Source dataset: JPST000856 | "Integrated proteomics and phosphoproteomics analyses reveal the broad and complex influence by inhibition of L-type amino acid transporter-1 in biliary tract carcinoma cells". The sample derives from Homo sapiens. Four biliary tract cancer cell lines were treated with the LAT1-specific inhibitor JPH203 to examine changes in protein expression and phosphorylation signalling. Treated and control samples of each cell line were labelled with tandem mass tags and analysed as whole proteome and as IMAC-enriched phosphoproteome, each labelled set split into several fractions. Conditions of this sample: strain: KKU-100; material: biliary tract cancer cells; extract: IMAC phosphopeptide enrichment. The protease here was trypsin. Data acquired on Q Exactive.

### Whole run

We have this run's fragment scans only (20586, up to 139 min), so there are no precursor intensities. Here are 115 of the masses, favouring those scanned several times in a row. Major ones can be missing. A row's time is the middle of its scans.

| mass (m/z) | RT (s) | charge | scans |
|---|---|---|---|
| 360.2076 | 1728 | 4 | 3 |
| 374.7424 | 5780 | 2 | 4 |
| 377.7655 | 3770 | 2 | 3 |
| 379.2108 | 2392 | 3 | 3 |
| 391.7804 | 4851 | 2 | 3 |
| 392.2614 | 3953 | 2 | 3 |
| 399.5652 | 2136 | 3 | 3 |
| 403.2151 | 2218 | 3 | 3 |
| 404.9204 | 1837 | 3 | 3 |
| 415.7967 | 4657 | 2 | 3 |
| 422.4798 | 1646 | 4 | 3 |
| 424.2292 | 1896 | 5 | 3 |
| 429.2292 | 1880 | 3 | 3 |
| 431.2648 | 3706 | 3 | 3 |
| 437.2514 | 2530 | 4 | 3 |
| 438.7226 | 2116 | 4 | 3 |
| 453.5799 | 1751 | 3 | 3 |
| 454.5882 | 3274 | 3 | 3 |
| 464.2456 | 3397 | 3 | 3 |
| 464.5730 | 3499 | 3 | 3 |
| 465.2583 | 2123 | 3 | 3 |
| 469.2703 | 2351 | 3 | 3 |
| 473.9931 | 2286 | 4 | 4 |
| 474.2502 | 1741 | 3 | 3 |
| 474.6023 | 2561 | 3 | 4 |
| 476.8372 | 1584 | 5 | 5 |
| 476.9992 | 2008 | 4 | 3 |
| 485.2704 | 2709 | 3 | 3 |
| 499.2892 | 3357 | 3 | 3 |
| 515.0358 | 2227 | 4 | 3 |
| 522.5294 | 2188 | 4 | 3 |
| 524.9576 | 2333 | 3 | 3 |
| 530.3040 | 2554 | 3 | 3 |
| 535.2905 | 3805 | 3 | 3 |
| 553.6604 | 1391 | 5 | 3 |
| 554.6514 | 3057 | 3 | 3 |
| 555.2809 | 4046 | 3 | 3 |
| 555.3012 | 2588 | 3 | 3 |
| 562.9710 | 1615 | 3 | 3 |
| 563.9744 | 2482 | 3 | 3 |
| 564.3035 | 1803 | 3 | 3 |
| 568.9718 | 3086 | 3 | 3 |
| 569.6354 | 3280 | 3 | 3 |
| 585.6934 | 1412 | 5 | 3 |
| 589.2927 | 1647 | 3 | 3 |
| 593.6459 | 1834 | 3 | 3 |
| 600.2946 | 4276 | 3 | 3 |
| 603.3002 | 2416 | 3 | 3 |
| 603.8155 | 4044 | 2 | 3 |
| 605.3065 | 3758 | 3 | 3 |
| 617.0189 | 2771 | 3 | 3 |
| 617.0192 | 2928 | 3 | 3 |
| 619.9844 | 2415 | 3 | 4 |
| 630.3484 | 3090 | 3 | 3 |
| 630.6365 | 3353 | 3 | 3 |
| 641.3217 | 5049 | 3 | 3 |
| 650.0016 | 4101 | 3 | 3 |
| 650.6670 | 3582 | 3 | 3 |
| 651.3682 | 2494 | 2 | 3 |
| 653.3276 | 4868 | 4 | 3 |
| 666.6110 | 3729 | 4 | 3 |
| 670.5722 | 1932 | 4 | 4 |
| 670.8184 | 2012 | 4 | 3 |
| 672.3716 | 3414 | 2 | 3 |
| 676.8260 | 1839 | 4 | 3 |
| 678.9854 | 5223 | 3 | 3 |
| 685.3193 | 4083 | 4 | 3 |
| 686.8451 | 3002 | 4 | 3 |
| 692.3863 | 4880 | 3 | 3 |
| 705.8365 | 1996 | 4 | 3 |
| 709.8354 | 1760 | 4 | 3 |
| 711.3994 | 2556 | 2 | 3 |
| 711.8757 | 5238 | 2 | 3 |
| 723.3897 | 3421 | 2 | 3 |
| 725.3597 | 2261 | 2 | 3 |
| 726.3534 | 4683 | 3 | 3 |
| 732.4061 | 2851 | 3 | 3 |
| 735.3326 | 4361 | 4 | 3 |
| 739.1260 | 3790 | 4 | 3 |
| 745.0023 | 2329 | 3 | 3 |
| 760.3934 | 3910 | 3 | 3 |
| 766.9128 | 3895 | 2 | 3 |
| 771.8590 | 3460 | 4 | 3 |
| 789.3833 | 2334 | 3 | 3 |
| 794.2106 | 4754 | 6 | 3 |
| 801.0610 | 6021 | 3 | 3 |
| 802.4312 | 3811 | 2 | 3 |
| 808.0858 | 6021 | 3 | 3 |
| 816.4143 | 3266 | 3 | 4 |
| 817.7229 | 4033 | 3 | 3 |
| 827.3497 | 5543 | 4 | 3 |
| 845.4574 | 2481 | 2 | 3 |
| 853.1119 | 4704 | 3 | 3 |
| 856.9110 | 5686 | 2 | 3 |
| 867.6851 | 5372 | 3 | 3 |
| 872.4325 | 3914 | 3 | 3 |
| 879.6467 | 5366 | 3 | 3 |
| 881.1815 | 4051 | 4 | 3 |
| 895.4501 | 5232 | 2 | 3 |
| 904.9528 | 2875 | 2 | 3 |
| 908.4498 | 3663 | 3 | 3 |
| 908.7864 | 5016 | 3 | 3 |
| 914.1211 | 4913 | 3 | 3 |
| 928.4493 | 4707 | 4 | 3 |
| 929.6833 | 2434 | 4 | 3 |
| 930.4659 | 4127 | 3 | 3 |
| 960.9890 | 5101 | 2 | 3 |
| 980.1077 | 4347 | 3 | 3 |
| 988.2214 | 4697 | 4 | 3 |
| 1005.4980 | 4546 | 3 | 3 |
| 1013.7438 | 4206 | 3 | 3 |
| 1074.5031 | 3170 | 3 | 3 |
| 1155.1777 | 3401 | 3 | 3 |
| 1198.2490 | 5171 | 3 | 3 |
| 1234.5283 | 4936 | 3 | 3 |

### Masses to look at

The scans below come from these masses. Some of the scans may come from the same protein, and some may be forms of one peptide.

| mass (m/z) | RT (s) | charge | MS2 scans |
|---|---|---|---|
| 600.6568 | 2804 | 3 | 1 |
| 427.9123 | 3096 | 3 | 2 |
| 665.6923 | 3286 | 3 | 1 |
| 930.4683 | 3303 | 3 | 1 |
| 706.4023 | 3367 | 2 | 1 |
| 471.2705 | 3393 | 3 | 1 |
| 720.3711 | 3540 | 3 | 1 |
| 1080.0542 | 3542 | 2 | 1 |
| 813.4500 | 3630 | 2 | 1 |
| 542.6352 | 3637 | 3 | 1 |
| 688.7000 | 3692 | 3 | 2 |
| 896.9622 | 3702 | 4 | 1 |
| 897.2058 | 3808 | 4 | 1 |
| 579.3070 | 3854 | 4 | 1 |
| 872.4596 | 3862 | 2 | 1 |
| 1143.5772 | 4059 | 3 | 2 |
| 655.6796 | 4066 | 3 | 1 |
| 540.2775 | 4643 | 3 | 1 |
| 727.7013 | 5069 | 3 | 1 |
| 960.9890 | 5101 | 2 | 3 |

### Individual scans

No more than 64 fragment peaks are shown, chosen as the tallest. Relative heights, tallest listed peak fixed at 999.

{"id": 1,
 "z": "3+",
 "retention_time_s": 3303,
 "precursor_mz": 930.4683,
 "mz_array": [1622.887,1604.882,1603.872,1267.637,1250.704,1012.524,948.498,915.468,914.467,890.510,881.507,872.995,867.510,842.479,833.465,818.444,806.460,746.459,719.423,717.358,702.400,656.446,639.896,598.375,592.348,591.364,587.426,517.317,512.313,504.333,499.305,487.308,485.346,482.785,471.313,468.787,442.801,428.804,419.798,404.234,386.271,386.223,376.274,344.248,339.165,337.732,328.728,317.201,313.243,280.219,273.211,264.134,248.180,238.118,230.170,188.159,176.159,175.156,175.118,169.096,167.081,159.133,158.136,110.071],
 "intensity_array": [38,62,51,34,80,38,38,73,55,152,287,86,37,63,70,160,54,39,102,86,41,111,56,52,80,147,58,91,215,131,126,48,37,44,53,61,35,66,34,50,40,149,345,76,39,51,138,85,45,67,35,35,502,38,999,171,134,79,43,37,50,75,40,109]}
Explained peaks: 230.170 [whole tag] | 328.728 [b2-H2O^2] | 337.732 [b2^2] | 376.274 [y1] | 442.801 [b4^2] | 487.308 [y2-NH3] | 504.333 [y2] | 587.426 [b1] | 591.364 [y3] | 598.375 [b7-H3PO4^2] | 656.446 [b2-H2O] | 702.400 [y4-NH3] | 719.423 [y4] | 833.465 [y5] | 948.498 [y6]
Top hit: [+229.1629]-K[+229.1629]SPLIES[+79.9663]TANM[+15.9949]DN[+0.9840]NQSQK[+229.1629], moderate; else [+229.1629]-K[+229.1629]S[+79.9663]PLIESTANM[+15.9949]DNNQSQK[+229.1629] as its M+1 isotope, very low

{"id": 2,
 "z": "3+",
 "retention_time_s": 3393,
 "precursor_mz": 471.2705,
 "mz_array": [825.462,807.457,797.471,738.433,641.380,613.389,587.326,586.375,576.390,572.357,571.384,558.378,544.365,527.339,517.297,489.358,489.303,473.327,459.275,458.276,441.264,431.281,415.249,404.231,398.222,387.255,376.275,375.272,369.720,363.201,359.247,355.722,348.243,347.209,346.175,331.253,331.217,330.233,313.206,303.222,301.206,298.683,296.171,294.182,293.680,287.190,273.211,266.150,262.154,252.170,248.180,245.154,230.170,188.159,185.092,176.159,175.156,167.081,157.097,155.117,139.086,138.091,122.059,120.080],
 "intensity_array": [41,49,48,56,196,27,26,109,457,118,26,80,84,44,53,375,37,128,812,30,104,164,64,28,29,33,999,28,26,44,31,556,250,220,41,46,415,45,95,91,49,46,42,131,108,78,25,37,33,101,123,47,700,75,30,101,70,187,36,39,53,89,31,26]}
Explained peaks: 157.097 [internal PS-CO] | 167.081 [internal PS-H2O] | 185.092 [internal PS] | 230.170 [whole tag] | 303.222 [a1] | 331.217 [b1] | 359.247 [y1-NH3] | 376.275 [y1] | 431.281 [a2] | 441.264 [b2-H2O] | 459.275 [b2] | 489.358 [y2] | 544.365 [a3] | 558.378 [y3-H2O] | 572.357 [b3] | 576.390 [y3] | 641.380 [b4-H3PO4] | 738.433 [b5-H3PO4] | 825.462 [b6-H3PO4]
Top hit: [+229.1629]-TQLS[+79.9663]PSIK[+229.1629], very high

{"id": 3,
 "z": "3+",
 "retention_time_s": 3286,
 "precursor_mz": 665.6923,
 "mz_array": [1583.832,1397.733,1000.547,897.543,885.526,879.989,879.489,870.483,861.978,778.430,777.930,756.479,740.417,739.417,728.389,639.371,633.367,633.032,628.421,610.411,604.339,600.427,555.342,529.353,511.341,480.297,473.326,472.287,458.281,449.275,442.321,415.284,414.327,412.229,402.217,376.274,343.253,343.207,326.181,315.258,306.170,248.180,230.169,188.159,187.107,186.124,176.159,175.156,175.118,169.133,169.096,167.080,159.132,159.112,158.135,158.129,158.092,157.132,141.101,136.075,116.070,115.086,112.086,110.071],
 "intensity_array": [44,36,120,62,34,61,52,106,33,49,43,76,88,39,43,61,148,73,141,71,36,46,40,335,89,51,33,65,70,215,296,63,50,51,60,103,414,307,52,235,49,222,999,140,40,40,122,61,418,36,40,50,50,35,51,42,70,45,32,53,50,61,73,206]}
Explained peaks: 112.086 [imm(R-NH3)] | 141.101 [internal PA-CO] | 158.092 [y1-NH3] | 159.112 [internal VS-CO] | 169.096 [internal PA] | 175.118 [y1] | 187.107 [internal VS] | 230.169 [whole tag] | 315.258 [a1] | 326.181 [y3-NH3] | 343.207 [y3] | 343.253 [b1] | 412.229 [y4-H3PO4] | 414.327 [a2] | 415.284 [internal GK[+229.1629]] | 442.321 [b2] | 449.275 [y7-H3PO4^2] | 511.341 [b3-H2O] | 529.353 [b3] | 600.427 [a4] | 610.411 [b4-H2O] | 628.421 [b4] | 633.032 [parent-H3PO4^3] | 633.367 [parent-H3PO4^3 13C] | 728.389 [y12-H3PO4^2] | 756.479 [b5] | 885.526 [b6] | 897.543 [y7-H3PO4] | 1000.547 [b7]
Top hit: [+229.1629]-LVSVQEDAGK[+229.1629]S[+79.9663]PAR, very high

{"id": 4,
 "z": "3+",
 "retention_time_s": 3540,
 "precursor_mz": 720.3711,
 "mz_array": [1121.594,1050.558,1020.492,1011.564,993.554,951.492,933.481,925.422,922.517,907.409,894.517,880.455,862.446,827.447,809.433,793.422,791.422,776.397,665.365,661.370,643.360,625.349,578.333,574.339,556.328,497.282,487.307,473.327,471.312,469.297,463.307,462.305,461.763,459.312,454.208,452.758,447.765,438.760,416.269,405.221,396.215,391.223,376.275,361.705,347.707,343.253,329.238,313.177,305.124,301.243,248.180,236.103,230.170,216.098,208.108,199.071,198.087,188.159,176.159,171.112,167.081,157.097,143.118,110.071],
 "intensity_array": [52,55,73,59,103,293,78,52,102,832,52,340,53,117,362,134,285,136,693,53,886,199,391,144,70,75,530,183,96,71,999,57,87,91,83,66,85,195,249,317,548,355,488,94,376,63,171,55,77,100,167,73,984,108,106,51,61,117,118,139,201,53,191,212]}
Explained peaks: 143.118 [internal AV-CO] | 171.112 [internal AV] | 198.087 [internal SQ-H2O] | 216.098 [internal SQ] | 230.170 [whole tag] | 301.243 [a1] | 329.238 [b1] | 376.275 [y1] | 416.269 [b2] | 459.312 [a3] | 463.307 [y2] | 469.297 [b3-H2O] | 487.307 [b3] | 556.328 [b4-H2O] | 574.339 [b4] | 578.333 [y3] | 643.360 [b5-H3PO4] | 665.365 [y4] | 776.397 [y5-NH3] | 793.422 [y5] | 827.447 [b7-H3PO4] | 862.446 [y6-H2O] | 880.455 [y6] | 907.409 [b7-H2O] | 925.422 [b7] | 933.481 [y7-H2O] | 951.492 [y7] | 1011.564 [b9-H3PO4] | 1020.492 [b8-H2O] | 1050.558 [y8] | 1121.594 [y9]
Top hit: [+229.1629]-VSASS[+79.9663]PSLAVASQSDSK[+229.1629], very high

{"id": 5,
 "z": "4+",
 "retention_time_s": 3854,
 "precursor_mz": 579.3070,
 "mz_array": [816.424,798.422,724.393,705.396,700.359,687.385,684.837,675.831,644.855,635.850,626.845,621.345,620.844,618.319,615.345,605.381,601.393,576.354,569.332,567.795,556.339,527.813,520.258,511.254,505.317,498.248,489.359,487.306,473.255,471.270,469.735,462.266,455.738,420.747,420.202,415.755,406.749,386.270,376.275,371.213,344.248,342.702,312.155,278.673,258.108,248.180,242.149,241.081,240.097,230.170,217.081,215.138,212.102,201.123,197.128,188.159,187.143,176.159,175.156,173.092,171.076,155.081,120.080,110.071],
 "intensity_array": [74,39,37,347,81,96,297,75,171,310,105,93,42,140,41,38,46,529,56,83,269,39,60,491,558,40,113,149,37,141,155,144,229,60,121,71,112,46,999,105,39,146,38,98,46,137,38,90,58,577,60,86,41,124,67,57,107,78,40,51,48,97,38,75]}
Explained peaks: 187.143 [internal TL-CO] | 197.128 [internal TL-H2O] | 201.123 [internal VT] | 215.138 [internal TL] | 217.081 [internal TD] | 230.170 [whole tag] | 240.097 [internal QE-H2O] | 242.149 [internal LQ] | 258.108 [internal QE] | 278.673 [b3-H3PO4^2] | 342.702 [b4-H3PO4^2] | 371.213 [b5-H3PO4^2] | 376.275 [y1] | 386.270 [b1] | 420.202 [b5^2] | 420.747 [b6-H3PO4^2] | 469.735 [b6^2] | 471.270 [b7-H3PO4^2] | 487.306 [y2-H2O] | 505.317 [y2] | 511.254 [b7-H2O^2] | 520.258 [b7^2] | 527.813 [b8-H3PO4^2] | 556.339 [b3-H3PO4] | 567.795 [b8-H2O^2] | 576.354 [y3] | 618.319 [b9-H2O^2] | 635.850 [b10-H3PO4^2] | 675.831 [b10-H2O^2] | 684.837 [b10^2] | 687.385 [y4-H2O] | 705.396 [y4] | 816.424 [y5-NH3]
Top hit: [+229.1629]-RST[+79.9663]QGVTLTDLQEAEK[+229.1629], low; else [+229.1629]-RS[+79.9663]TQGVTLTDLQEAEK[+229.1629], low
Same sequence; the site is what is uncertain.

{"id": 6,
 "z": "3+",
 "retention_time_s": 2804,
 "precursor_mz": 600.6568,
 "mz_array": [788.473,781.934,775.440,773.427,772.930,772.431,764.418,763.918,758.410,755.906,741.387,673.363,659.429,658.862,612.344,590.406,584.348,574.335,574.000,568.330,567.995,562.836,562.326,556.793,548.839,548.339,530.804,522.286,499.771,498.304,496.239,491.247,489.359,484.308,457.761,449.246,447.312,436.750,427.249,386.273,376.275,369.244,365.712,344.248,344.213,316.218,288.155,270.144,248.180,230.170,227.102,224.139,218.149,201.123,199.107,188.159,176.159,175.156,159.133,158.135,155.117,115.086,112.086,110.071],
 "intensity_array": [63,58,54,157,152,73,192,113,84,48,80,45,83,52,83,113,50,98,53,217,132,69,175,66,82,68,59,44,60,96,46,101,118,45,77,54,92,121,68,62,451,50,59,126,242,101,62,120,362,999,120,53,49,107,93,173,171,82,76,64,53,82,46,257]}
Explained peaks: 112.086 [imm(R-NH3)] | 230.170 [whole tag] | 376.275 [y1] | 386.273 [b1] | 449.246 [b5-NH3^2] | 457.761 [b5^2] | 489.359 [y2] | 522.286 [b6^2] | 556.793 [b7-H3PO4^2] | 567.995 [parent-H3PO4^3] | 568.330 [parent-H3PO4^3 13C] | 590.406 [y3] | 612.344 [b3-NH3] | 658.862 [y9-H3PO4^2] | 659.429 [y4-H3PO4] | 741.387 [b4-NH3] | 758.410 [b4] | 788.473 [y5-H3PO4]
Top hit: [+229.1629]-RGWERES[+79.9663]TIK[+229.1629], very high

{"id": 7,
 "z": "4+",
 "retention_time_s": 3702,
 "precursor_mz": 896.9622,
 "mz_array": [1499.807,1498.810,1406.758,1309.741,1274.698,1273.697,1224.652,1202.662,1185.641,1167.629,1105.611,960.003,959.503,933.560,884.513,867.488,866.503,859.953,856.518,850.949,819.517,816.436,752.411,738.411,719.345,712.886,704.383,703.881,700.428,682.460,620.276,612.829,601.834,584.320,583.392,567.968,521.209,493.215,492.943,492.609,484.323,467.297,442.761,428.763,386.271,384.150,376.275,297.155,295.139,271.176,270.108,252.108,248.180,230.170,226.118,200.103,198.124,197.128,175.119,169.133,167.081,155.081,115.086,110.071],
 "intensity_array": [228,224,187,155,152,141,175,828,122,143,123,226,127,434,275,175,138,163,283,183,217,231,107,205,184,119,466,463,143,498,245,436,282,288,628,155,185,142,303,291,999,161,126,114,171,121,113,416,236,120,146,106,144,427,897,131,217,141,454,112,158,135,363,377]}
Explained peaks: 110.071 [imm(H)] | 155.081 [internal GP] | 169.133 [internal VP-CO] | 175.119 [y1] | 197.128 [internal VP] | 198.124 [internal PQ-CO] | 200.103 [internal AQ] | 226.118 [internal PQ] | 230.170 [whole tag] | 252.108 [internal NH] | 270.108 [internal PGD] | 271.176 [y2-NH3] | 297.155 [internal QAP] | 384.150 [internal PGDN] | 386.271 [b1] | 442.761 [b7^2] | 467.297 [y4-NH3] | 484.323 [y4] | 521.209 [internal PGDNH] | 583.392 [y5] | 584.320 [b10^2] | 601.834 [y11^2] | 612.829 [b11^2] | 620.276 [internal PGDNHV] | 682.460 [y6] | 700.428 [b5] | 703.881 [b13-H3PO4^2] | 704.383 [b13-H3PO4^2 13C] | 752.411 [b14-H3PO4^2] | 816.436 [b15-H3PO4^2] | 819.517 [y7] | 856.518 [a7] | 859.953 [b16-H3PO4^2] | 866.503 [b7-H2O] | 867.488 [b7-NH3] | 884.513 [b7] | 933.560 [y8] | 959.503 [b18-H3PO4^2] | 960.003 [b18-H3PO4^2 13C] | 1105.611 [y10] | 1167.629 [b10] | 1185.641 [y11-NH3] | 1202.662 [y11] | 1224.652 [b11] | 1273.697 [y12] | 1274.698 [y12 13C] | 1406.758 [b13-H3PO4] | 1498.810 [y14] | 1499.807 [y14 13C]
Top hit: [+229.1629]-RVASGPSPGEGIS[+79.9663]PQSAQAPQAPGDNHVVPVLR, very high

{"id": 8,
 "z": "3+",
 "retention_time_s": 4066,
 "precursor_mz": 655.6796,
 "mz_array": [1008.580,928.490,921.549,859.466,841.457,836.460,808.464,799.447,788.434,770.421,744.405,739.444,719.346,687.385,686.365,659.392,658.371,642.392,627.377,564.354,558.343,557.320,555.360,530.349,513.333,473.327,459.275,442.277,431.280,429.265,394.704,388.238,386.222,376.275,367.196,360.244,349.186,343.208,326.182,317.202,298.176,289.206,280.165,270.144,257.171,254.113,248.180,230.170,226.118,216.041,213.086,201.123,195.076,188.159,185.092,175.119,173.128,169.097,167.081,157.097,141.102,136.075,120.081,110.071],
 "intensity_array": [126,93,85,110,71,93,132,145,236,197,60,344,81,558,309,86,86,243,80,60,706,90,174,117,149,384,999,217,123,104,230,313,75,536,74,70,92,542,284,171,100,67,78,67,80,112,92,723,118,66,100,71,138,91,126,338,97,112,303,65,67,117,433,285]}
Explained peaks: 141.102 [internal PA-CO] | 157.097 [internal PS-CO] | 167.081 [internal PS-H2O] | 169.097 [internal PA] | 173.128 [internal SL-CO] | 175.119 [y1] | 185.092 [internal PS] | 201.123 [internal SL] | 230.170 [whole tag] | 280.165 [internal PSL-H2O] | 289.206 [a1] | 298.176 [internal PSL] | 317.202 [b1] | 326.182 [y3-NH3] | 343.208 [y3] | 360.244 [a2] | 388.238 [b2] | 431.280 [a3] | 442.277 [y4] | 459.275 [b3] | 530.349 [a4] | 555.360 [y5] | 558.343 [b4] | 642.392 [y6] | 659.392 [a5] | 687.385 [b5] | 739.444 [y7] | 770.421 [b6-H2O] | 788.434 [b6] | 808.464 [y8-H3PO4] | 841.457 [b7-H2O] | 859.466 [b7] | 921.549 [y9-H3PO4] | 928.490 [b8-H2O] | 1008.580 [y10-H3PO4]
Top hit: [+229.1629]-SAAVETASLS[+79.9663]PSLVPAR, very high

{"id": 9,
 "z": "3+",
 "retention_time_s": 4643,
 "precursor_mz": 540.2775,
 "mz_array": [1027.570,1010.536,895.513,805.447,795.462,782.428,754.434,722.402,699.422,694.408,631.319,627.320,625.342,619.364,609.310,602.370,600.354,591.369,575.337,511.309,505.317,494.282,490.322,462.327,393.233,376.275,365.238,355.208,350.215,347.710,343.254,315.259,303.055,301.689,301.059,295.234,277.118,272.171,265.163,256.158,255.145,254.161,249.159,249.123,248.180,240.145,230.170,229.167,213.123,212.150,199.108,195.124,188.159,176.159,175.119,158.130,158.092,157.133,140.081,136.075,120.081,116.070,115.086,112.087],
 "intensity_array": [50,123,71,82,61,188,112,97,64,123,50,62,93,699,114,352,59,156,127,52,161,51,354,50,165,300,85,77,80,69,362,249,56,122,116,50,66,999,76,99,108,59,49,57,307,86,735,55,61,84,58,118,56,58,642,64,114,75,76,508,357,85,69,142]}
Explained peaks: 112.087 [imm(R-NH3)] | 120.081 [imm(F)] | 136.075 [imm(Y)] | 158.092 [y1-NH3] | 175.119 [y1] | 230.170 [whole tag] | 249.123 [internal FE-CO] | 254.161 [y2-H2O] | 255.145 [y2-NH3] | 256.158 [y4-H3PO4^2] | 272.171 [y2] | 277.118 [internal FE] | 315.259 [a1] | 343.254 [b1] | 355.208 [y3-H3PO4] | 462.327 [a2] | 490.322 [b2] | 511.309 [y4-H3PO4] | 591.369 [a3] | 619.364 [b3] | 625.342 [b8-H3PO4^2] | 754.434 [a4] | 782.428 [b4] | 895.513 [b5] | 1010.536 [b6]
Top hit: [+229.1629]-IFEYLDRT[+79.9663]PR, very high

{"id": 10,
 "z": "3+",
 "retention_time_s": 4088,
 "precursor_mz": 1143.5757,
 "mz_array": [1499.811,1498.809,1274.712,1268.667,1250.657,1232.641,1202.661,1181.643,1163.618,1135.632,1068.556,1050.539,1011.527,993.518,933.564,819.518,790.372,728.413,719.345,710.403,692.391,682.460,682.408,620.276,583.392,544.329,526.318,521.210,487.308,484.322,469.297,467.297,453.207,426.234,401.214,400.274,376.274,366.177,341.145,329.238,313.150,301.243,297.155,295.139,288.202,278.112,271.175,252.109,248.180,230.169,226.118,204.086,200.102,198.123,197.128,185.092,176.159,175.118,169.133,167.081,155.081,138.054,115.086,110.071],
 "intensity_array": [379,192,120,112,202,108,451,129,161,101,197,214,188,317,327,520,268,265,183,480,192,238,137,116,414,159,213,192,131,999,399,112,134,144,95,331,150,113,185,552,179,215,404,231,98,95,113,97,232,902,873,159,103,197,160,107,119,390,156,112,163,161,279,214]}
Compared with scan 7, this peptide measures about 156.11 Da lighter. The peaks in common include that scan's y1, y4, y5, y6, y7, y8, y11 and y14. Moved by the same mass: that scan's b7 to 728.413 (b6 here), b10 to 1011.527 (b9 here), b11 to 1068.556 (b10 here).
Explained peaks: 110.071 [imm(H)] | 155.081 [internal GP] | 167.081 [internal PS-H2O] | 169.133 [internal VP-CO] | 175.118 [y1] | 185.092 [internal PS] | 197.128 [internal VP] | 198.123 [internal PQ-CO] | 200.102 [internal AQ] | 226.118 [internal PQ] | 230.169 [whole tag] | 252.109 [internal NH] | 271.175 [y2-NH3] | 288.202 [y2] | 295.139 [internal SPQ-H2O] | 297.155 [internal QAP] | 301.243 [a1] | 313.150 [internal SPQ] | 329.238 [b1] | 341.145 [internal PGEG] | 400.274 [b2] | 426.234 [internal ISPQ] | 467.297 [y4-NH3] | 469.297 [b3-H2O] | 484.322 [y4] | 487.308 [b3] | 521.210 [internal PGDNH] | 526.318 [b4-H2O] | 544.329 [b4] | 583.392 [y5] | 620.276 [internal PGDNHV] | 682.460 [y6] | 710.403 [b6-H2O] | 728.413 [b6] | 819.518 [y7] | 933.564 [y8] | 993.518 [b9-H2O] | 1011.527 [b9] | 1050.539 [b10-H2O] | 1068.556 [b10] | 1163.618 [b11-H2O] | 1181.643 [b11] | 1202.661 [y11] | 1250.657 [b12-H2O] | 1268.667 [b12] | 1498.809 [y14]
Top hit: [+229.1629]-VASGPSPGEGISPQS[+79.9663]AQAPQAPGDNHVVPVLR, moderate; else [+229.1629]-VASGPSPGEGIS[+79.9663]PQSAQAPQAPGDNHVVPVLR, very low
Same sequence; the site is what is uncertain.

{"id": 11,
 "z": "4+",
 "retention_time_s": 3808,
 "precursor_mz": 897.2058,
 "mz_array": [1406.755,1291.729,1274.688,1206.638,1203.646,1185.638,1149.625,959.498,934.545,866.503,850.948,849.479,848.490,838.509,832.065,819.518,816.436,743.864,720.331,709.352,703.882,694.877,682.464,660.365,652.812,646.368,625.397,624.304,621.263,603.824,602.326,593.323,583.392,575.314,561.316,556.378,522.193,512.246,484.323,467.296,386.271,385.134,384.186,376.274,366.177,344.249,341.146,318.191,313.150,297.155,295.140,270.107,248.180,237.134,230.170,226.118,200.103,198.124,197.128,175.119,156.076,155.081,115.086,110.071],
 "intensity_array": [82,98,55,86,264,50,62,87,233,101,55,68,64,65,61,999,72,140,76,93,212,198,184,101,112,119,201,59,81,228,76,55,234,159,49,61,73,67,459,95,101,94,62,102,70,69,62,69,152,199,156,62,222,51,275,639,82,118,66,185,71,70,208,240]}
Relative to scan 7, this peptide measures about 0.97 Da heavier. Shared peaks include that scan's b1, y1, y4, y5, y6 and y7. Shifted by that mass, divided by the ion's charge: scan 7's y8 to 934.545, y11 to 1203.646, y11^2 to 602.326, y12 to 1274.688.
Explained peaks: 110.071 [imm(H)] | 155.081 [internal GP] | 175.119 [y1] | 197.128 [internal VP] | 198.124 [internal PQ-CO] | 200.103 [internal AQ] | 226.118 [internal PQ] | 230.170 [whole tag] | 237.134 [internal HV] | 270.107 [internal PGD] | 295.140 [internal SPQ-H2O] | 297.155 [internal QAP] | 313.150 [internal SPQ] | 341.146 [internal PGEG] | 384.186 [internal PQSA] | 385.134 [internal PGDN[+0.9840]] | 386.271 [b1] | 467.296 [y4-NH3] | 484.323 [y4] | 512.246 [internal PQSAQ] | 522.193 [internal PGDN[+0.9840]H] | 556.378 [b3] | 575.314 [b10-H3PO4^2] | 583.392 [y5] | 593.323 [y11-H2O^2] | 602.326 [y11^2] | 603.824 [b11-H3PO4^2] | 621.263 [internal PGDN[+0.9840]HV] | 624.304 [b10^2] | 625.397 [b4-H3PO4] | 652.812 [b11^2] | 660.365 [b12-H3PO4^2] | 682.464 [y6] | 703.882 [b13-H3PO4^2] | 709.352 [b12^2] | 743.864 [b13-H2O^2] | 816.436 [b15-H3PO4^2] | 819.518 [y7] | 866.503 [b7-H3PO4] | 934.545 [y8] | 959.498 [b18-H3PO4^2] | 1149.625 [b10-H3PO4] | 1185.638 [y11-H2O] | 1203.646 [y11] | 1206.638 [b11-H3PO4] | 1274.688 [y12] | 1406.755 [b13-H3PO4]
Top hit: [+229.1629]-RVAS[+79.9663]GPSPGEGISPQSAQAPQAPGDN[+0.9840]HVVPVLR, high

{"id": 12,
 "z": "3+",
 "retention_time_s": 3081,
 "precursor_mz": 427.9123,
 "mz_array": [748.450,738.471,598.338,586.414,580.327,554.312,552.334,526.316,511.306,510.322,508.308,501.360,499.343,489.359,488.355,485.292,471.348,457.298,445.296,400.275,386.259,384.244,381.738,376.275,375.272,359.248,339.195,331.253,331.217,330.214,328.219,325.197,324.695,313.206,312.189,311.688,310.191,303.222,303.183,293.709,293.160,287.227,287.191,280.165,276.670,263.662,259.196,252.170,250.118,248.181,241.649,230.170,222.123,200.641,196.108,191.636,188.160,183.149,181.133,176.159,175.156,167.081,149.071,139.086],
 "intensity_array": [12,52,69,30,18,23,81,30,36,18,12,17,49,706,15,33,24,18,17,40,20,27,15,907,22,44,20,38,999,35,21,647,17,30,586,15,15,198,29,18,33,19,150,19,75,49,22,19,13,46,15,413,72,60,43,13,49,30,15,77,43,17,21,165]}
Explained peaks: 230.170 [whole tag] | 293.709 [y3^2] | 303.222 [a1] | 328.219 [y4-H3PO4^2] | 331.217 [b1] | 359.248 [y1-NH3] | 376.275 [y1] | 400.275 [a2] | 471.348 [y2-H2O] | 489.359 [y2] | 511.306 [b3-H2O] | 586.414 [y3] | 598.338 [b4-H3PO4]
Top hit: [+229.1629]-TPTS[+79.9663]PIK[+229.1629], low; else [+229.1629]-TPTS[+79.9663]PLK[+229.1629], very low
These differ only by I and L, which have the same mass.

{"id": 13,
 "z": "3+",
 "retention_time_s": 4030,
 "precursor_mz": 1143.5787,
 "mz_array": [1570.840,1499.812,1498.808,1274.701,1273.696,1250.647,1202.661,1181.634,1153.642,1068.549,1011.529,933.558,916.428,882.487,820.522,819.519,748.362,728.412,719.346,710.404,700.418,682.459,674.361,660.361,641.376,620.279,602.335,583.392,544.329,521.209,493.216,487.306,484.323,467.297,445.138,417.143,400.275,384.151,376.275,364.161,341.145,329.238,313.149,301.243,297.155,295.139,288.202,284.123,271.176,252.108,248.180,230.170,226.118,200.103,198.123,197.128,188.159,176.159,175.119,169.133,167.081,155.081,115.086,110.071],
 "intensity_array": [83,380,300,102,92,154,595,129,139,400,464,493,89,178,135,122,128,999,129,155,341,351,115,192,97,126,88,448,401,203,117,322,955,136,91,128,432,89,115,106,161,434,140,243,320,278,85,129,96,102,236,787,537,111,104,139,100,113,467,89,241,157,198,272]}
Against scan 7, the neutral mass is about 156.11 Da lighter. Shared peaks include scan 7's y4, y5, y6, y7, y8, y11, y12 and y14. Moved by the same mass: that scan's b5 to 544.329 (b4 here), b7 to 728.412 (b6 here), b10 to 1011.529 (b9 here), b11 to 1068.549 (b10 here).
Explained peaks: 110.071 [imm(H)] | 155.081 [internal GP] | 169.133 [internal VP-CO] | 175.119 [y1] | 197.128 [internal VP] | 198.123 [internal PQ-CO] | 200.103 [internal AQ] | 226.118 [internal PQ] | 230.170 [whole tag] | 252.108 [internal NH] | 271.176 [y2-NH3] | 284.123 [internal PGE] | 288.202 [y2] | 295.139 [internal PQS-H2O] | 297.155 [internal QAP] | 301.243 [a1] | 313.149 [internal PQS] | 329.238 [b1] | 341.145 [internal PGEG] | 384.151 [internal PGDN] | 400.275 [b2] | 467.297 [y4-NH3] | 484.323 [y4] | 487.306 [b3] | 521.209 [internal PGDNH] | 544.329 [b4] | 583.392 [y5] | 620.279 [internal PGDNHV] | 641.376 [b5] | 682.459 [y6] | 700.418 [a6] | 710.404 [b6-H2O] | 728.412 [b6] | 819.519 [y7] | 882.487 [b8] | 933.558 [y8] | 1011.529 [b9] | 1068.549 [b10] | 1153.642 [a11] | 1181.634 [b11] | 1202.661 [y11] | 1250.647 [b12-H3PO4] | 1273.696 [y12] | 1274.701 [y12 13C] | 1498.808 [y14] | 1499.812 [y14 13C]
Top hit: [+229.1629]-VASGPSPGEGIS[+79.9663]PQSAQAPQAPGDNHVVPVLR, high; else [+229.1629]-VASGPSPGEGISPQS[+79.9663]AQAPQAPGDNHVVPVLR, very low
Same sequence; the site is what is uncertain.

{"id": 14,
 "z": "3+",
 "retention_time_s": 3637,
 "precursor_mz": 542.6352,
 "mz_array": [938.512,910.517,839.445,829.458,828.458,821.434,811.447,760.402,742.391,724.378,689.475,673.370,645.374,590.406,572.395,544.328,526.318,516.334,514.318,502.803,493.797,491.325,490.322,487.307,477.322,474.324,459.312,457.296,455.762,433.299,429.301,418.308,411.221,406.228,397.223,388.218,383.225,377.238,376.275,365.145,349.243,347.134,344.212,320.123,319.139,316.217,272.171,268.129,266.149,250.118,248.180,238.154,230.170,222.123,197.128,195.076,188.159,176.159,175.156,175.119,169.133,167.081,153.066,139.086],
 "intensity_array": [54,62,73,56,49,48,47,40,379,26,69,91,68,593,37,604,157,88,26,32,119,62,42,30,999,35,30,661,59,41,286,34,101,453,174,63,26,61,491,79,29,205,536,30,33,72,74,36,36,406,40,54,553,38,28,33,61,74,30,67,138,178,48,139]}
Explained peaks: 169.133 [internal PV-CO] | 197.128 [internal PV] | 230.170 [whole tag] | 316.217 [a1] | 344.212 [b1] | 376.275 [y1] | 429.301 [a2] | 457.296 [b2] | 459.312 [y2-H2O] | 477.322 [y2] | 516.334 [a3] | 526.318 [b3-H2O] | 544.328 [b3] | 572.395 [y3-H2O] | 590.406 [y3] | 645.374 [a4] | 673.370 [b4] | 689.475 [y4] | 742.391 [b5-H3PO4] | 839.445 [b6-H3PO4] | 938.512 [b7-H3PO4]
Top hit: [+229.1629]-NLSES[+79.9663]PVITK[+229.1629], very high

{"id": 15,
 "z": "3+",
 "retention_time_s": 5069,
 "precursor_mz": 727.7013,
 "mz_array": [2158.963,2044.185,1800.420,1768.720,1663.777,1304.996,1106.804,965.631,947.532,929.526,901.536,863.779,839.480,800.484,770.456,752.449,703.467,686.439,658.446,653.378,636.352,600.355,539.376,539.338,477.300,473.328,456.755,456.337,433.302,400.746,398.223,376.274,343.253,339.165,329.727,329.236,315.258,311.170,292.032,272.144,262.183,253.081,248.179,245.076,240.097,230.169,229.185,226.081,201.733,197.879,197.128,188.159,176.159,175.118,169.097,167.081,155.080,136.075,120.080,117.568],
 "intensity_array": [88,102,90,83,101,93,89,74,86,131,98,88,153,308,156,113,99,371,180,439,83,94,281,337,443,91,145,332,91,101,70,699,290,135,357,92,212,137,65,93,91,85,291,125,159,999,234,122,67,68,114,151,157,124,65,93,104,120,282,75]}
Explained peaks: 120.080 [imm(F)] | 136.075 [imm(Y)] | 230.169 [whole tag] | 315.258 [a1] | 343.253 [b1] | 376.274 [y1] | 456.337 [b2] | 539.338 [y2] | 539.376 [b3-H3PO4] | 636.352 [y3-NH3] | 653.378 [y3] | 686.439 [b4-H3PO4] | 752.449 [y4] | 800.484 [b5-H3PO4] | 839.480 [y5] | 929.526 [b6-H3PO4]
Top hit: [+229.1629]-LIT[+79.9663]FNEADESVNYK[+229.1629], very high

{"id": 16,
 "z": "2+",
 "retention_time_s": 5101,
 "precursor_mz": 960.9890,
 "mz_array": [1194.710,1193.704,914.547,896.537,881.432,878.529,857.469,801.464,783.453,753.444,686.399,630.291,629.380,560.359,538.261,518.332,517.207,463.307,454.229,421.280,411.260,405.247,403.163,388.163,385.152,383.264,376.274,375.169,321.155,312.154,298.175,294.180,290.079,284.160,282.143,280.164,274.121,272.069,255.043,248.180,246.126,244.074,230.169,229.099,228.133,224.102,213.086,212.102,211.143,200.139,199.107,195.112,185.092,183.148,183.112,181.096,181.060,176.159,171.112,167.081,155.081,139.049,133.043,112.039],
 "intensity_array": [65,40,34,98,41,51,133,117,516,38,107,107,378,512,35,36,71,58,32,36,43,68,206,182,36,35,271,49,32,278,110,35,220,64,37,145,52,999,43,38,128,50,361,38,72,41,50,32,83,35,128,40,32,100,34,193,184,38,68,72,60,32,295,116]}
Explained peaks: 133.043 [imm(C(cam))] | 155.081 [internal PG] | 167.081 [internal PS-H2O] | 171.112 [internal PT-CO] | 181.096 [internal PT-H2O] | 183.148 [internal LP-CO] | 185.092 [internal PS] | 199.107 [internal PT] | 200.139 [internal IN-CO] | 211.143 [internal LP] | 228.133 [internal IN] | 230.169 [whole tag] | 246.126 [internal C[+57.0215]I-CO] | 272.069 [b2-H2O] | 274.121 [internal C[+57.0215]I] | 280.164 [internal PTV-H2O] | 290.079 [b2] | 298.175 [internal PTV] | 375.169 [a3] | 376.274 [y1] | 385.152 [b3-H2O] | 388.163 [internal C[+57.0215]IN] | 403.163 [b3] | 411.260 [internal LPTV] | 463.307 [y2] | 517.207 [b4] | 560.359 [y3] | 629.380 [y4-H3PO4] | 630.291 [b5] | 686.399 [y5-H3PO4] | 783.453 [y6-H3PO4] | 881.432 [y6] | 896.537 [y7-H3PO4] | 1193.704 [y10-H3PO4]
Top hit: [+42.0106]-SC[+57.0215]INLPTVLPGS[+79.9663]PSK[+229.1629], very high

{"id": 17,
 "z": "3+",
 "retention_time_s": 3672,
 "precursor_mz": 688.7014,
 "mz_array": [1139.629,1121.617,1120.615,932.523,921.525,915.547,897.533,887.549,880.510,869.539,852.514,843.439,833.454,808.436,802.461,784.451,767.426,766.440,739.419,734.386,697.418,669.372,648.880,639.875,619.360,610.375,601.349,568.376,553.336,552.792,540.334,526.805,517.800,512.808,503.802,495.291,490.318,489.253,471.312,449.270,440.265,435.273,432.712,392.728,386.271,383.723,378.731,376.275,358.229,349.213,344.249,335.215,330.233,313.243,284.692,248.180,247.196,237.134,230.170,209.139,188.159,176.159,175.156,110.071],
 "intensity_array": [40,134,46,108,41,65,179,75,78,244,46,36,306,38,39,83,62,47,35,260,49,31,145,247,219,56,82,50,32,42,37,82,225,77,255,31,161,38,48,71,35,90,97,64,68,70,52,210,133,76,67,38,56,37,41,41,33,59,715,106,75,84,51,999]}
Explained peaks: 110.071 [imm(H)] | 209.139 [internal HV-CO] | 230.170 [whole tag] | 237.134 [internal HV] | 284.692 [b3-H3PO4^2] | 349.213 [b4-H3PO4^2] | 376.275 [y1] | 386.271 [b1] | 392.728 [b5-H3PO4^2] | 432.712 [b5-H2O^2] | 449.270 [b6-H3PO4^2] | 489.253 [b6-H2O^2] | 490.318 [y2] | 517.800 [b7-H3PO4^2] | 568.376 [b3-H3PO4] | 601.349 [y3-H2O] | 619.360 [y3] | 697.418 [b4-H3PO4] | 734.386 [y4] | 784.451 [b5-H3PO4] | 833.454 [y5] | 897.533 [b6-H3PO4] | 932.523 [y6]
Top hit: [+229.1629]-RLS[+79.9663]ESLHVVDENK[+229.1629], very high

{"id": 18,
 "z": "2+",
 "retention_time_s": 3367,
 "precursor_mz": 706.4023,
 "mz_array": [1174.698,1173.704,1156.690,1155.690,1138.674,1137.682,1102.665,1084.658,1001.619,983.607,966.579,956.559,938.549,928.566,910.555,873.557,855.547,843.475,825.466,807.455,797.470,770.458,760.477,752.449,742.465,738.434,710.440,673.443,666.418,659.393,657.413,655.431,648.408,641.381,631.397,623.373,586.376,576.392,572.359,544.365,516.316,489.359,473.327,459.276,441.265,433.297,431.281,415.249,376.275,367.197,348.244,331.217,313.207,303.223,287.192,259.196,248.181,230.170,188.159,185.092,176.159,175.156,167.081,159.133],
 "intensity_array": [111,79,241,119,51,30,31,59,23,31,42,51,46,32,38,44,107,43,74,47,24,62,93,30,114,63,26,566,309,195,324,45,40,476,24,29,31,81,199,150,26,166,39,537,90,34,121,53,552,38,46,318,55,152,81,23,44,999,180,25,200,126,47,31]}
The same neutral mass as scan 2, at another charge and at about the same time. The peaks in common include scan 2's b1, b2, b3, y1, y2 and y3.
Explained peaks: 167.081 [internal PS-H2O] | 185.092 [internal PS] | 230.170 [whole tag] | 303.223 [a1] | 331.217 [b1] | 376.275 [y1] | 431.281 [a2] | 441.265 [b2-H2O] | 459.276 [b2] | 489.359 [y2] | 544.365 [a3] | 572.359 [b3] | 576.392 [y3] | 641.381 [b4-H3PO4] | 655.431 [y4-H2O] | 657.413 [parent-H3PO4^2] | 673.443 [y4] | 738.434 [b5-H3PO4] | 742.465 [y5-H3PO4] | 825.466 [b6-H3PO4] | 855.547 [y6-H3PO4] | 938.549 [b7-H3PO4] | 983.607 [y7-H3PO4]
Top hit: [+229.1629]-TQLS[+79.9663]PSIK[+229.1629], very high

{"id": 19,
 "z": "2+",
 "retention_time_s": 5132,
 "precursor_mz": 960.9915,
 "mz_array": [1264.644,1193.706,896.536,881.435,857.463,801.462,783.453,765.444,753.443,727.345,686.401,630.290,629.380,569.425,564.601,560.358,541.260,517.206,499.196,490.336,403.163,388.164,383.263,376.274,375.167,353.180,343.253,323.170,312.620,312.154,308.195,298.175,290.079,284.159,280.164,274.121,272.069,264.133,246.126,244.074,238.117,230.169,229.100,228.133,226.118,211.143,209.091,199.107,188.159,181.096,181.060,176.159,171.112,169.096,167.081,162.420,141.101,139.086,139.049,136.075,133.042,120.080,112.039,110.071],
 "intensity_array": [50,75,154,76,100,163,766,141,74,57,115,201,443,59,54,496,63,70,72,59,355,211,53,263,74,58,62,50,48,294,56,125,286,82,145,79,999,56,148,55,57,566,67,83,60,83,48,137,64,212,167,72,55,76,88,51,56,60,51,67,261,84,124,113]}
Same precursor as scan 16. Shared peaks include scan 16's b2, b3, b4, b5, y1, y3 and y6.
Explained peaks: 133.042 [imm(C(cam))] | 171.112 [internal PT-CO] | 181.096 [internal PT-H2O] | 199.107 [internal PT] | 211.143 [internal LP] | 228.133 [internal IN] | 230.169 [whole tag] | 246.126 [internal C[+57.0215]I-CO] | 272.069 [b2-H2O] | 274.121 [internal C[+57.0215]I] | 280.164 [internal PTV-H2O] | 290.079 [b2] | 298.175 [internal PTV] | 375.167 [a3] | 376.274 [y1] | 388.164 [internal C[+57.0215]IN] | 403.163 [b3] | 499.196 [b4-H2O] | 517.206 [b4] | 560.358 [y3] | 629.380 [y4-H3PO4] | 630.290 [b5] | 686.401 [y5-H3PO4] | 727.345 [b6] | 783.453 [y6-H3PO4] | 881.435 [y6] | 896.536 [y7-H3PO4] | 1193.706 [y10-H3PO4]
Top hit: [+42.0106]-SC[+57.0215]INLPTVLPGS[+79.9663]PSK[+229.1629], very high

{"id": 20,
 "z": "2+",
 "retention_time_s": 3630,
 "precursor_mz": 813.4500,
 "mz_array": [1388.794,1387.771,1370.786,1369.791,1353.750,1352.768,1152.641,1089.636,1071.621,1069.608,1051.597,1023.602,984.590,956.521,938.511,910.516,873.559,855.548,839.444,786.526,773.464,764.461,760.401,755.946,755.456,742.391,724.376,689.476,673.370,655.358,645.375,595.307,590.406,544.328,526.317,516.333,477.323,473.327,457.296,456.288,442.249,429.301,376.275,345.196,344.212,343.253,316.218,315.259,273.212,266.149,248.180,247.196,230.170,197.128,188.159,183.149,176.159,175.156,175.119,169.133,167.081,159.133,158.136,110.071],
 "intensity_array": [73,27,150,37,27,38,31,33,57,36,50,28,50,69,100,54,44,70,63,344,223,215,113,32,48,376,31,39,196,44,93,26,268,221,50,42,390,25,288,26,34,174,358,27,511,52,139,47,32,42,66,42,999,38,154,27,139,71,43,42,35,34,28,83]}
The same neutral mass as scan 14, in a different charge state and at about the same time. Recurring here: that scan's b1, b2, b3, b4, y1, y2, y3 and y4.
Explained peaks: 169.133 [internal PV-CO] | 197.128 [internal PV] | 230.170 [whole tag] | 316.218 [a1] | 344.212 [b1] | 376.275 [y1] | 429.301 [a2] | 457.296 [b2] | 477.323 [y2] | 516.333 [a3] | 526.317 [b3-H2O] | 544.328 [b3] | 590.406 [y3] | 645.375 [a4] | 655.358 [b4-H2O] | 673.370 [b4] | 689.476 [y4] | 742.391 [b5-H3PO4] | 764.461 [parent-H3PO4^2] | 786.526 [y5] | 839.444 [b6-H3PO4] | 855.548 [y6-H3PO4] | 938.511 [b7-H3PO4] | 984.590 [y7-H3PO4] | 1051.597 [b8-H3PO4] | 1071.621 [y8-H3PO4] | 1152.641 [b9-H3PO4]
Top hit: [+229.1629]-NLSES[+79.9663]PVITK[+229.1629], very high

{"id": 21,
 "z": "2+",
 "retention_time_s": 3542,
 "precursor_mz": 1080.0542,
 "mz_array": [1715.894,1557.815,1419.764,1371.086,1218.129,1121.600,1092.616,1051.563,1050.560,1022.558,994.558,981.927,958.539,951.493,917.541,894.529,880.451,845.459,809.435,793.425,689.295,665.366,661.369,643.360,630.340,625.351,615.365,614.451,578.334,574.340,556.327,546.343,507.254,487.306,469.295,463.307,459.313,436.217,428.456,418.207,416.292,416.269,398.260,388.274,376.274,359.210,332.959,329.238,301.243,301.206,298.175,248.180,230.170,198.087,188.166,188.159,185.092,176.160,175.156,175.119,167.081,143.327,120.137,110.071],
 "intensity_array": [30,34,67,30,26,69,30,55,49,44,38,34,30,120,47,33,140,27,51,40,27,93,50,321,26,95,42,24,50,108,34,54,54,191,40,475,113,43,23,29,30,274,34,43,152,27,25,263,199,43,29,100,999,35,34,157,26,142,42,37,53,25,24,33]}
The same neutral mass as scan 4, in a different charge state and at about the same time. A modification may sit on another residue here, which would move the fragments between the two sites. Shared peaks include that scan's y2, y3, y4, y5, y6, y7, y8 and y9.
Explained peaks: 167.081 [internal SP-H2O] | 185.092 [internal SP] | 230.170 [whole tag] | 301.243 [a1] | 329.238 [b1] | 376.274 [y1] | 388.274 [a2] | 398.260 [b2-H2O] | 416.269 [b2] | 459.313 [a3] | 463.307 [y2] | 469.295 [b3-H2O] | 487.306 [b3] | 546.343 [a4] | 556.327 [b4-H2O] | 574.340 [b4] | 578.334 [y3] | 643.360 [b5-H2O] | 661.369 [b5] | 665.366 [y4] | 793.425 [y5] | 880.451 [y6] | 951.493 [y7] | 1050.560 [y8] | 1051.563 [y8 13C] | 1121.600 [y9]
Top hit: [+229.1629]-VSASSPS[+79.9663]LAVASQSDSK[+229.1629], moderate; else [+229.1629]-VSASS[+79.9663]PSLAVASQSDSK[+229.1629], very low
Same sequence; the site is what is uncertain.

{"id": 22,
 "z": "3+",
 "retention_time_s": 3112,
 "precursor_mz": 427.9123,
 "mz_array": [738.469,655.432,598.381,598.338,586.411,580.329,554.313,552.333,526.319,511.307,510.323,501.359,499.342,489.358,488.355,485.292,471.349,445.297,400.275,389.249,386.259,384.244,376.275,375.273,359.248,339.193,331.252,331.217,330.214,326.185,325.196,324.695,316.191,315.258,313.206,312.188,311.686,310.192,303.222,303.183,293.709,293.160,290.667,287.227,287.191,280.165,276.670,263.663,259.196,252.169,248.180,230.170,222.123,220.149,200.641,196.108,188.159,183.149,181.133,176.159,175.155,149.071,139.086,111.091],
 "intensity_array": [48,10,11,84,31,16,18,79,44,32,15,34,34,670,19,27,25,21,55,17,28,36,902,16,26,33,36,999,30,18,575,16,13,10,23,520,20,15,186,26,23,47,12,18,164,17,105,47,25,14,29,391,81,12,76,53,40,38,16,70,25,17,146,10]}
Explained peaks: 230.170 [whole tag] | 293.709 [y3^2] | 303.222 [a1] | 331.217 [b1] | 359.248 [y1-NH3] | 376.275 [y1] | 400.275 [a2] | 471.349 [y2-H2O] | 489.358 [y2] | 511.307 [b3-H2O] | 586.411 [y3] | 598.338 [b4-H3PO4] | 655.432 [y4-H3PO4]
Top hit: [+229.1629]-TPTS[+79.9663]PLK[+229.1629], low; else [+229.1629]-TPT[+79.9663]SPIK[+229.1629], very low; else [+229.1629]-TPT[+79.9663]SPLK[+229.1629], very low

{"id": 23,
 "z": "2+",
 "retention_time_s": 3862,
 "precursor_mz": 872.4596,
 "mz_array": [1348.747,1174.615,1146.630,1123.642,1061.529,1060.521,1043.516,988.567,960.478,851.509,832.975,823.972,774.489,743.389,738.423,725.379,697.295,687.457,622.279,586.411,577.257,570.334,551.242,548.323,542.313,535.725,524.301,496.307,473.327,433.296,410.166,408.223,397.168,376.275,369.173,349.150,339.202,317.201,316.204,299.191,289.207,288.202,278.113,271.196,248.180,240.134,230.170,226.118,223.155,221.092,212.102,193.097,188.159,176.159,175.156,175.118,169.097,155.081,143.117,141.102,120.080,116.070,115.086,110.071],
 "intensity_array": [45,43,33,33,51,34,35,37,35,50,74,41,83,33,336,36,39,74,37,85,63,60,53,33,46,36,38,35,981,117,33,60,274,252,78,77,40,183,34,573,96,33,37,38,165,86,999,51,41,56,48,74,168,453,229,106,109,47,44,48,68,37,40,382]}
Explained peaks: 120.080 [imm(F)] | 226.118 [internal PGA] | 230.170 [whole tag] | 349.150 [internal SNF] | 369.173 [a1] | 376.275 [y1] | 397.168 [b1] | 473.327 [y2] | 524.301 [b4-H3PO4] | 551.242 [b3] | 586.411 [y3] | 622.279 [b4] | 687.457 [y4] | 725.379 [b6-H3PO4] | 774.489 [y5] | 1060.521 [b9-H3PO4]
Top hit: [+229.1629]-S[+79.9663]PGASNFSTLPK[+229.1629], very high

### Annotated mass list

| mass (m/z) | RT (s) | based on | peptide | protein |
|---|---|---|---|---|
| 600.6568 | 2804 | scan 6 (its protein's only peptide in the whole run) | [+229.1629]-RGWERES[+79.9663]TIK[+229.1629] | STEAP3 (rests on one peptide) |
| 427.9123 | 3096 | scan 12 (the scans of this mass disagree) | [+229.1629]-TPTS[+79.9663]PIK[+229.1629] (I or L uncertain) | PPP1R12A (or a close relative) |
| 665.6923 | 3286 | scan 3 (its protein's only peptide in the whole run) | [+229.1629]-LVSVQEDAGK[+229.1629]S[+79.9663]PAR | PIKFYVE (rests on one peptide) |
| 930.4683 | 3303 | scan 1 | [+229.1629]-K[+229.1629]SPLIES[+79.9663]TANM[+15.9949]DN[+0.9840]NQSQK[+229.1629] (uncertain) | PPP1R12A, if the peptide is right |
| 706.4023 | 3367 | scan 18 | [+229.1629]-TQLS[+79.9663]PSIK[+229.1629] | BOD1L1 |
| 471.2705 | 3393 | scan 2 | [+229.1629]-TQLS[+79.9663]PSIK[+229.1629] | BOD1L1 |
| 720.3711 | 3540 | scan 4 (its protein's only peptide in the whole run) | [+229.1629]-VSASS[+79.9663]PSLAVASQSDSK[+229.1629] | NR3C1 (rests on one peptide) |
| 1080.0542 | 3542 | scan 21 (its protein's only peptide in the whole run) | [+229.1629]-VSASSPS[+79.9663]LAVASQSDSK[+229.1629] (site uncertain) | NR3C1 (rests on one peptide) |
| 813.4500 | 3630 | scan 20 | [+229.1629]-NLSES[+79.9663]PVITK[+229.1629] | BPTF |
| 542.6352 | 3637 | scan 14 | [+229.1629]-NLSES[+79.9663]PVITK[+229.1629] | BPTF |
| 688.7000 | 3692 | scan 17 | [+229.1629]-RLS[+79.9663]ESLHVVDENK[+229.1629] | BOD1L1 |
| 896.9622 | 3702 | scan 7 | [+229.1629]-RVASGPSPGEGIS[+79.9663]PQSAQAPQAPGDNHVVPVLR | MVP |
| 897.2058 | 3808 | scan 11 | [+229.1629]-RVAS[+79.9663]GPSPGEGISPQSAQAPQAPGDN[+0.9840]HVVPVLR | MVP |
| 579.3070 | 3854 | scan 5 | [+229.1629]-RST[+79.9663]QGVTLTDLQEAEK[+229.1629] (site uncertain) | PPP1R12A |
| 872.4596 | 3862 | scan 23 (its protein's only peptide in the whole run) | [+229.1629]-S[+79.9663]PGASNFSTLPK[+229.1629] | USP15 (rests on one peptide) |
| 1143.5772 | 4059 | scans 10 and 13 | [+229.1629]-VASGPSPGEGIS[+79.9663]PQSAQAPQAPGDNHVVPVLR (site uncertain) | MVP |
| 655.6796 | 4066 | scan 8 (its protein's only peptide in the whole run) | [+229.1629]-SAAVETASLS[+79.9663]PSLVPAR | CLEC16A (rests on one peptide) |
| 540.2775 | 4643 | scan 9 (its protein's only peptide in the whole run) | [+229.1629]-IFEYLDRT[+79.9663]PR | TAP1 (or a close relative) (rests on one peptide) |
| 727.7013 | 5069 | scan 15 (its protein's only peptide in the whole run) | [+229.1629]-LIT[+79.9663]FNEADESVNYK[+229.1629] | KCTD18 (rests on one peptide) |
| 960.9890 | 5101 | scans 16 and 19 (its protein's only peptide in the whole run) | [+42.0106]-SC[+57.0215]INLPTVLPGS[+79.9663]PSK[+229.1629] | TK1 (rests on one peptide) |

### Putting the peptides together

- Scans 2, 17 and 18: 2 peptides of Biorientation of chromosomes in cell division protein 1-like 1 (BOD1L1, Q8NFC6). These scans cover residues 633-645 and 3016-3023 of its 3051 residues.
- Scans 5, 12 and 22: 3 peptides of Protein phosphatase 1 regulatory subunit 12A (PPP1R12A, O14974). These scans cover residues 406-412 and 694-709 of its 1030 residues. 2 of the peptides could also come from a close relative. Scan 1 may belong here too.
- Scans 7, 10, 11 and 13: 2 peptides of Major vault protein (MVP, Q14764). These scans cover residues 861-893 of its 893 residues.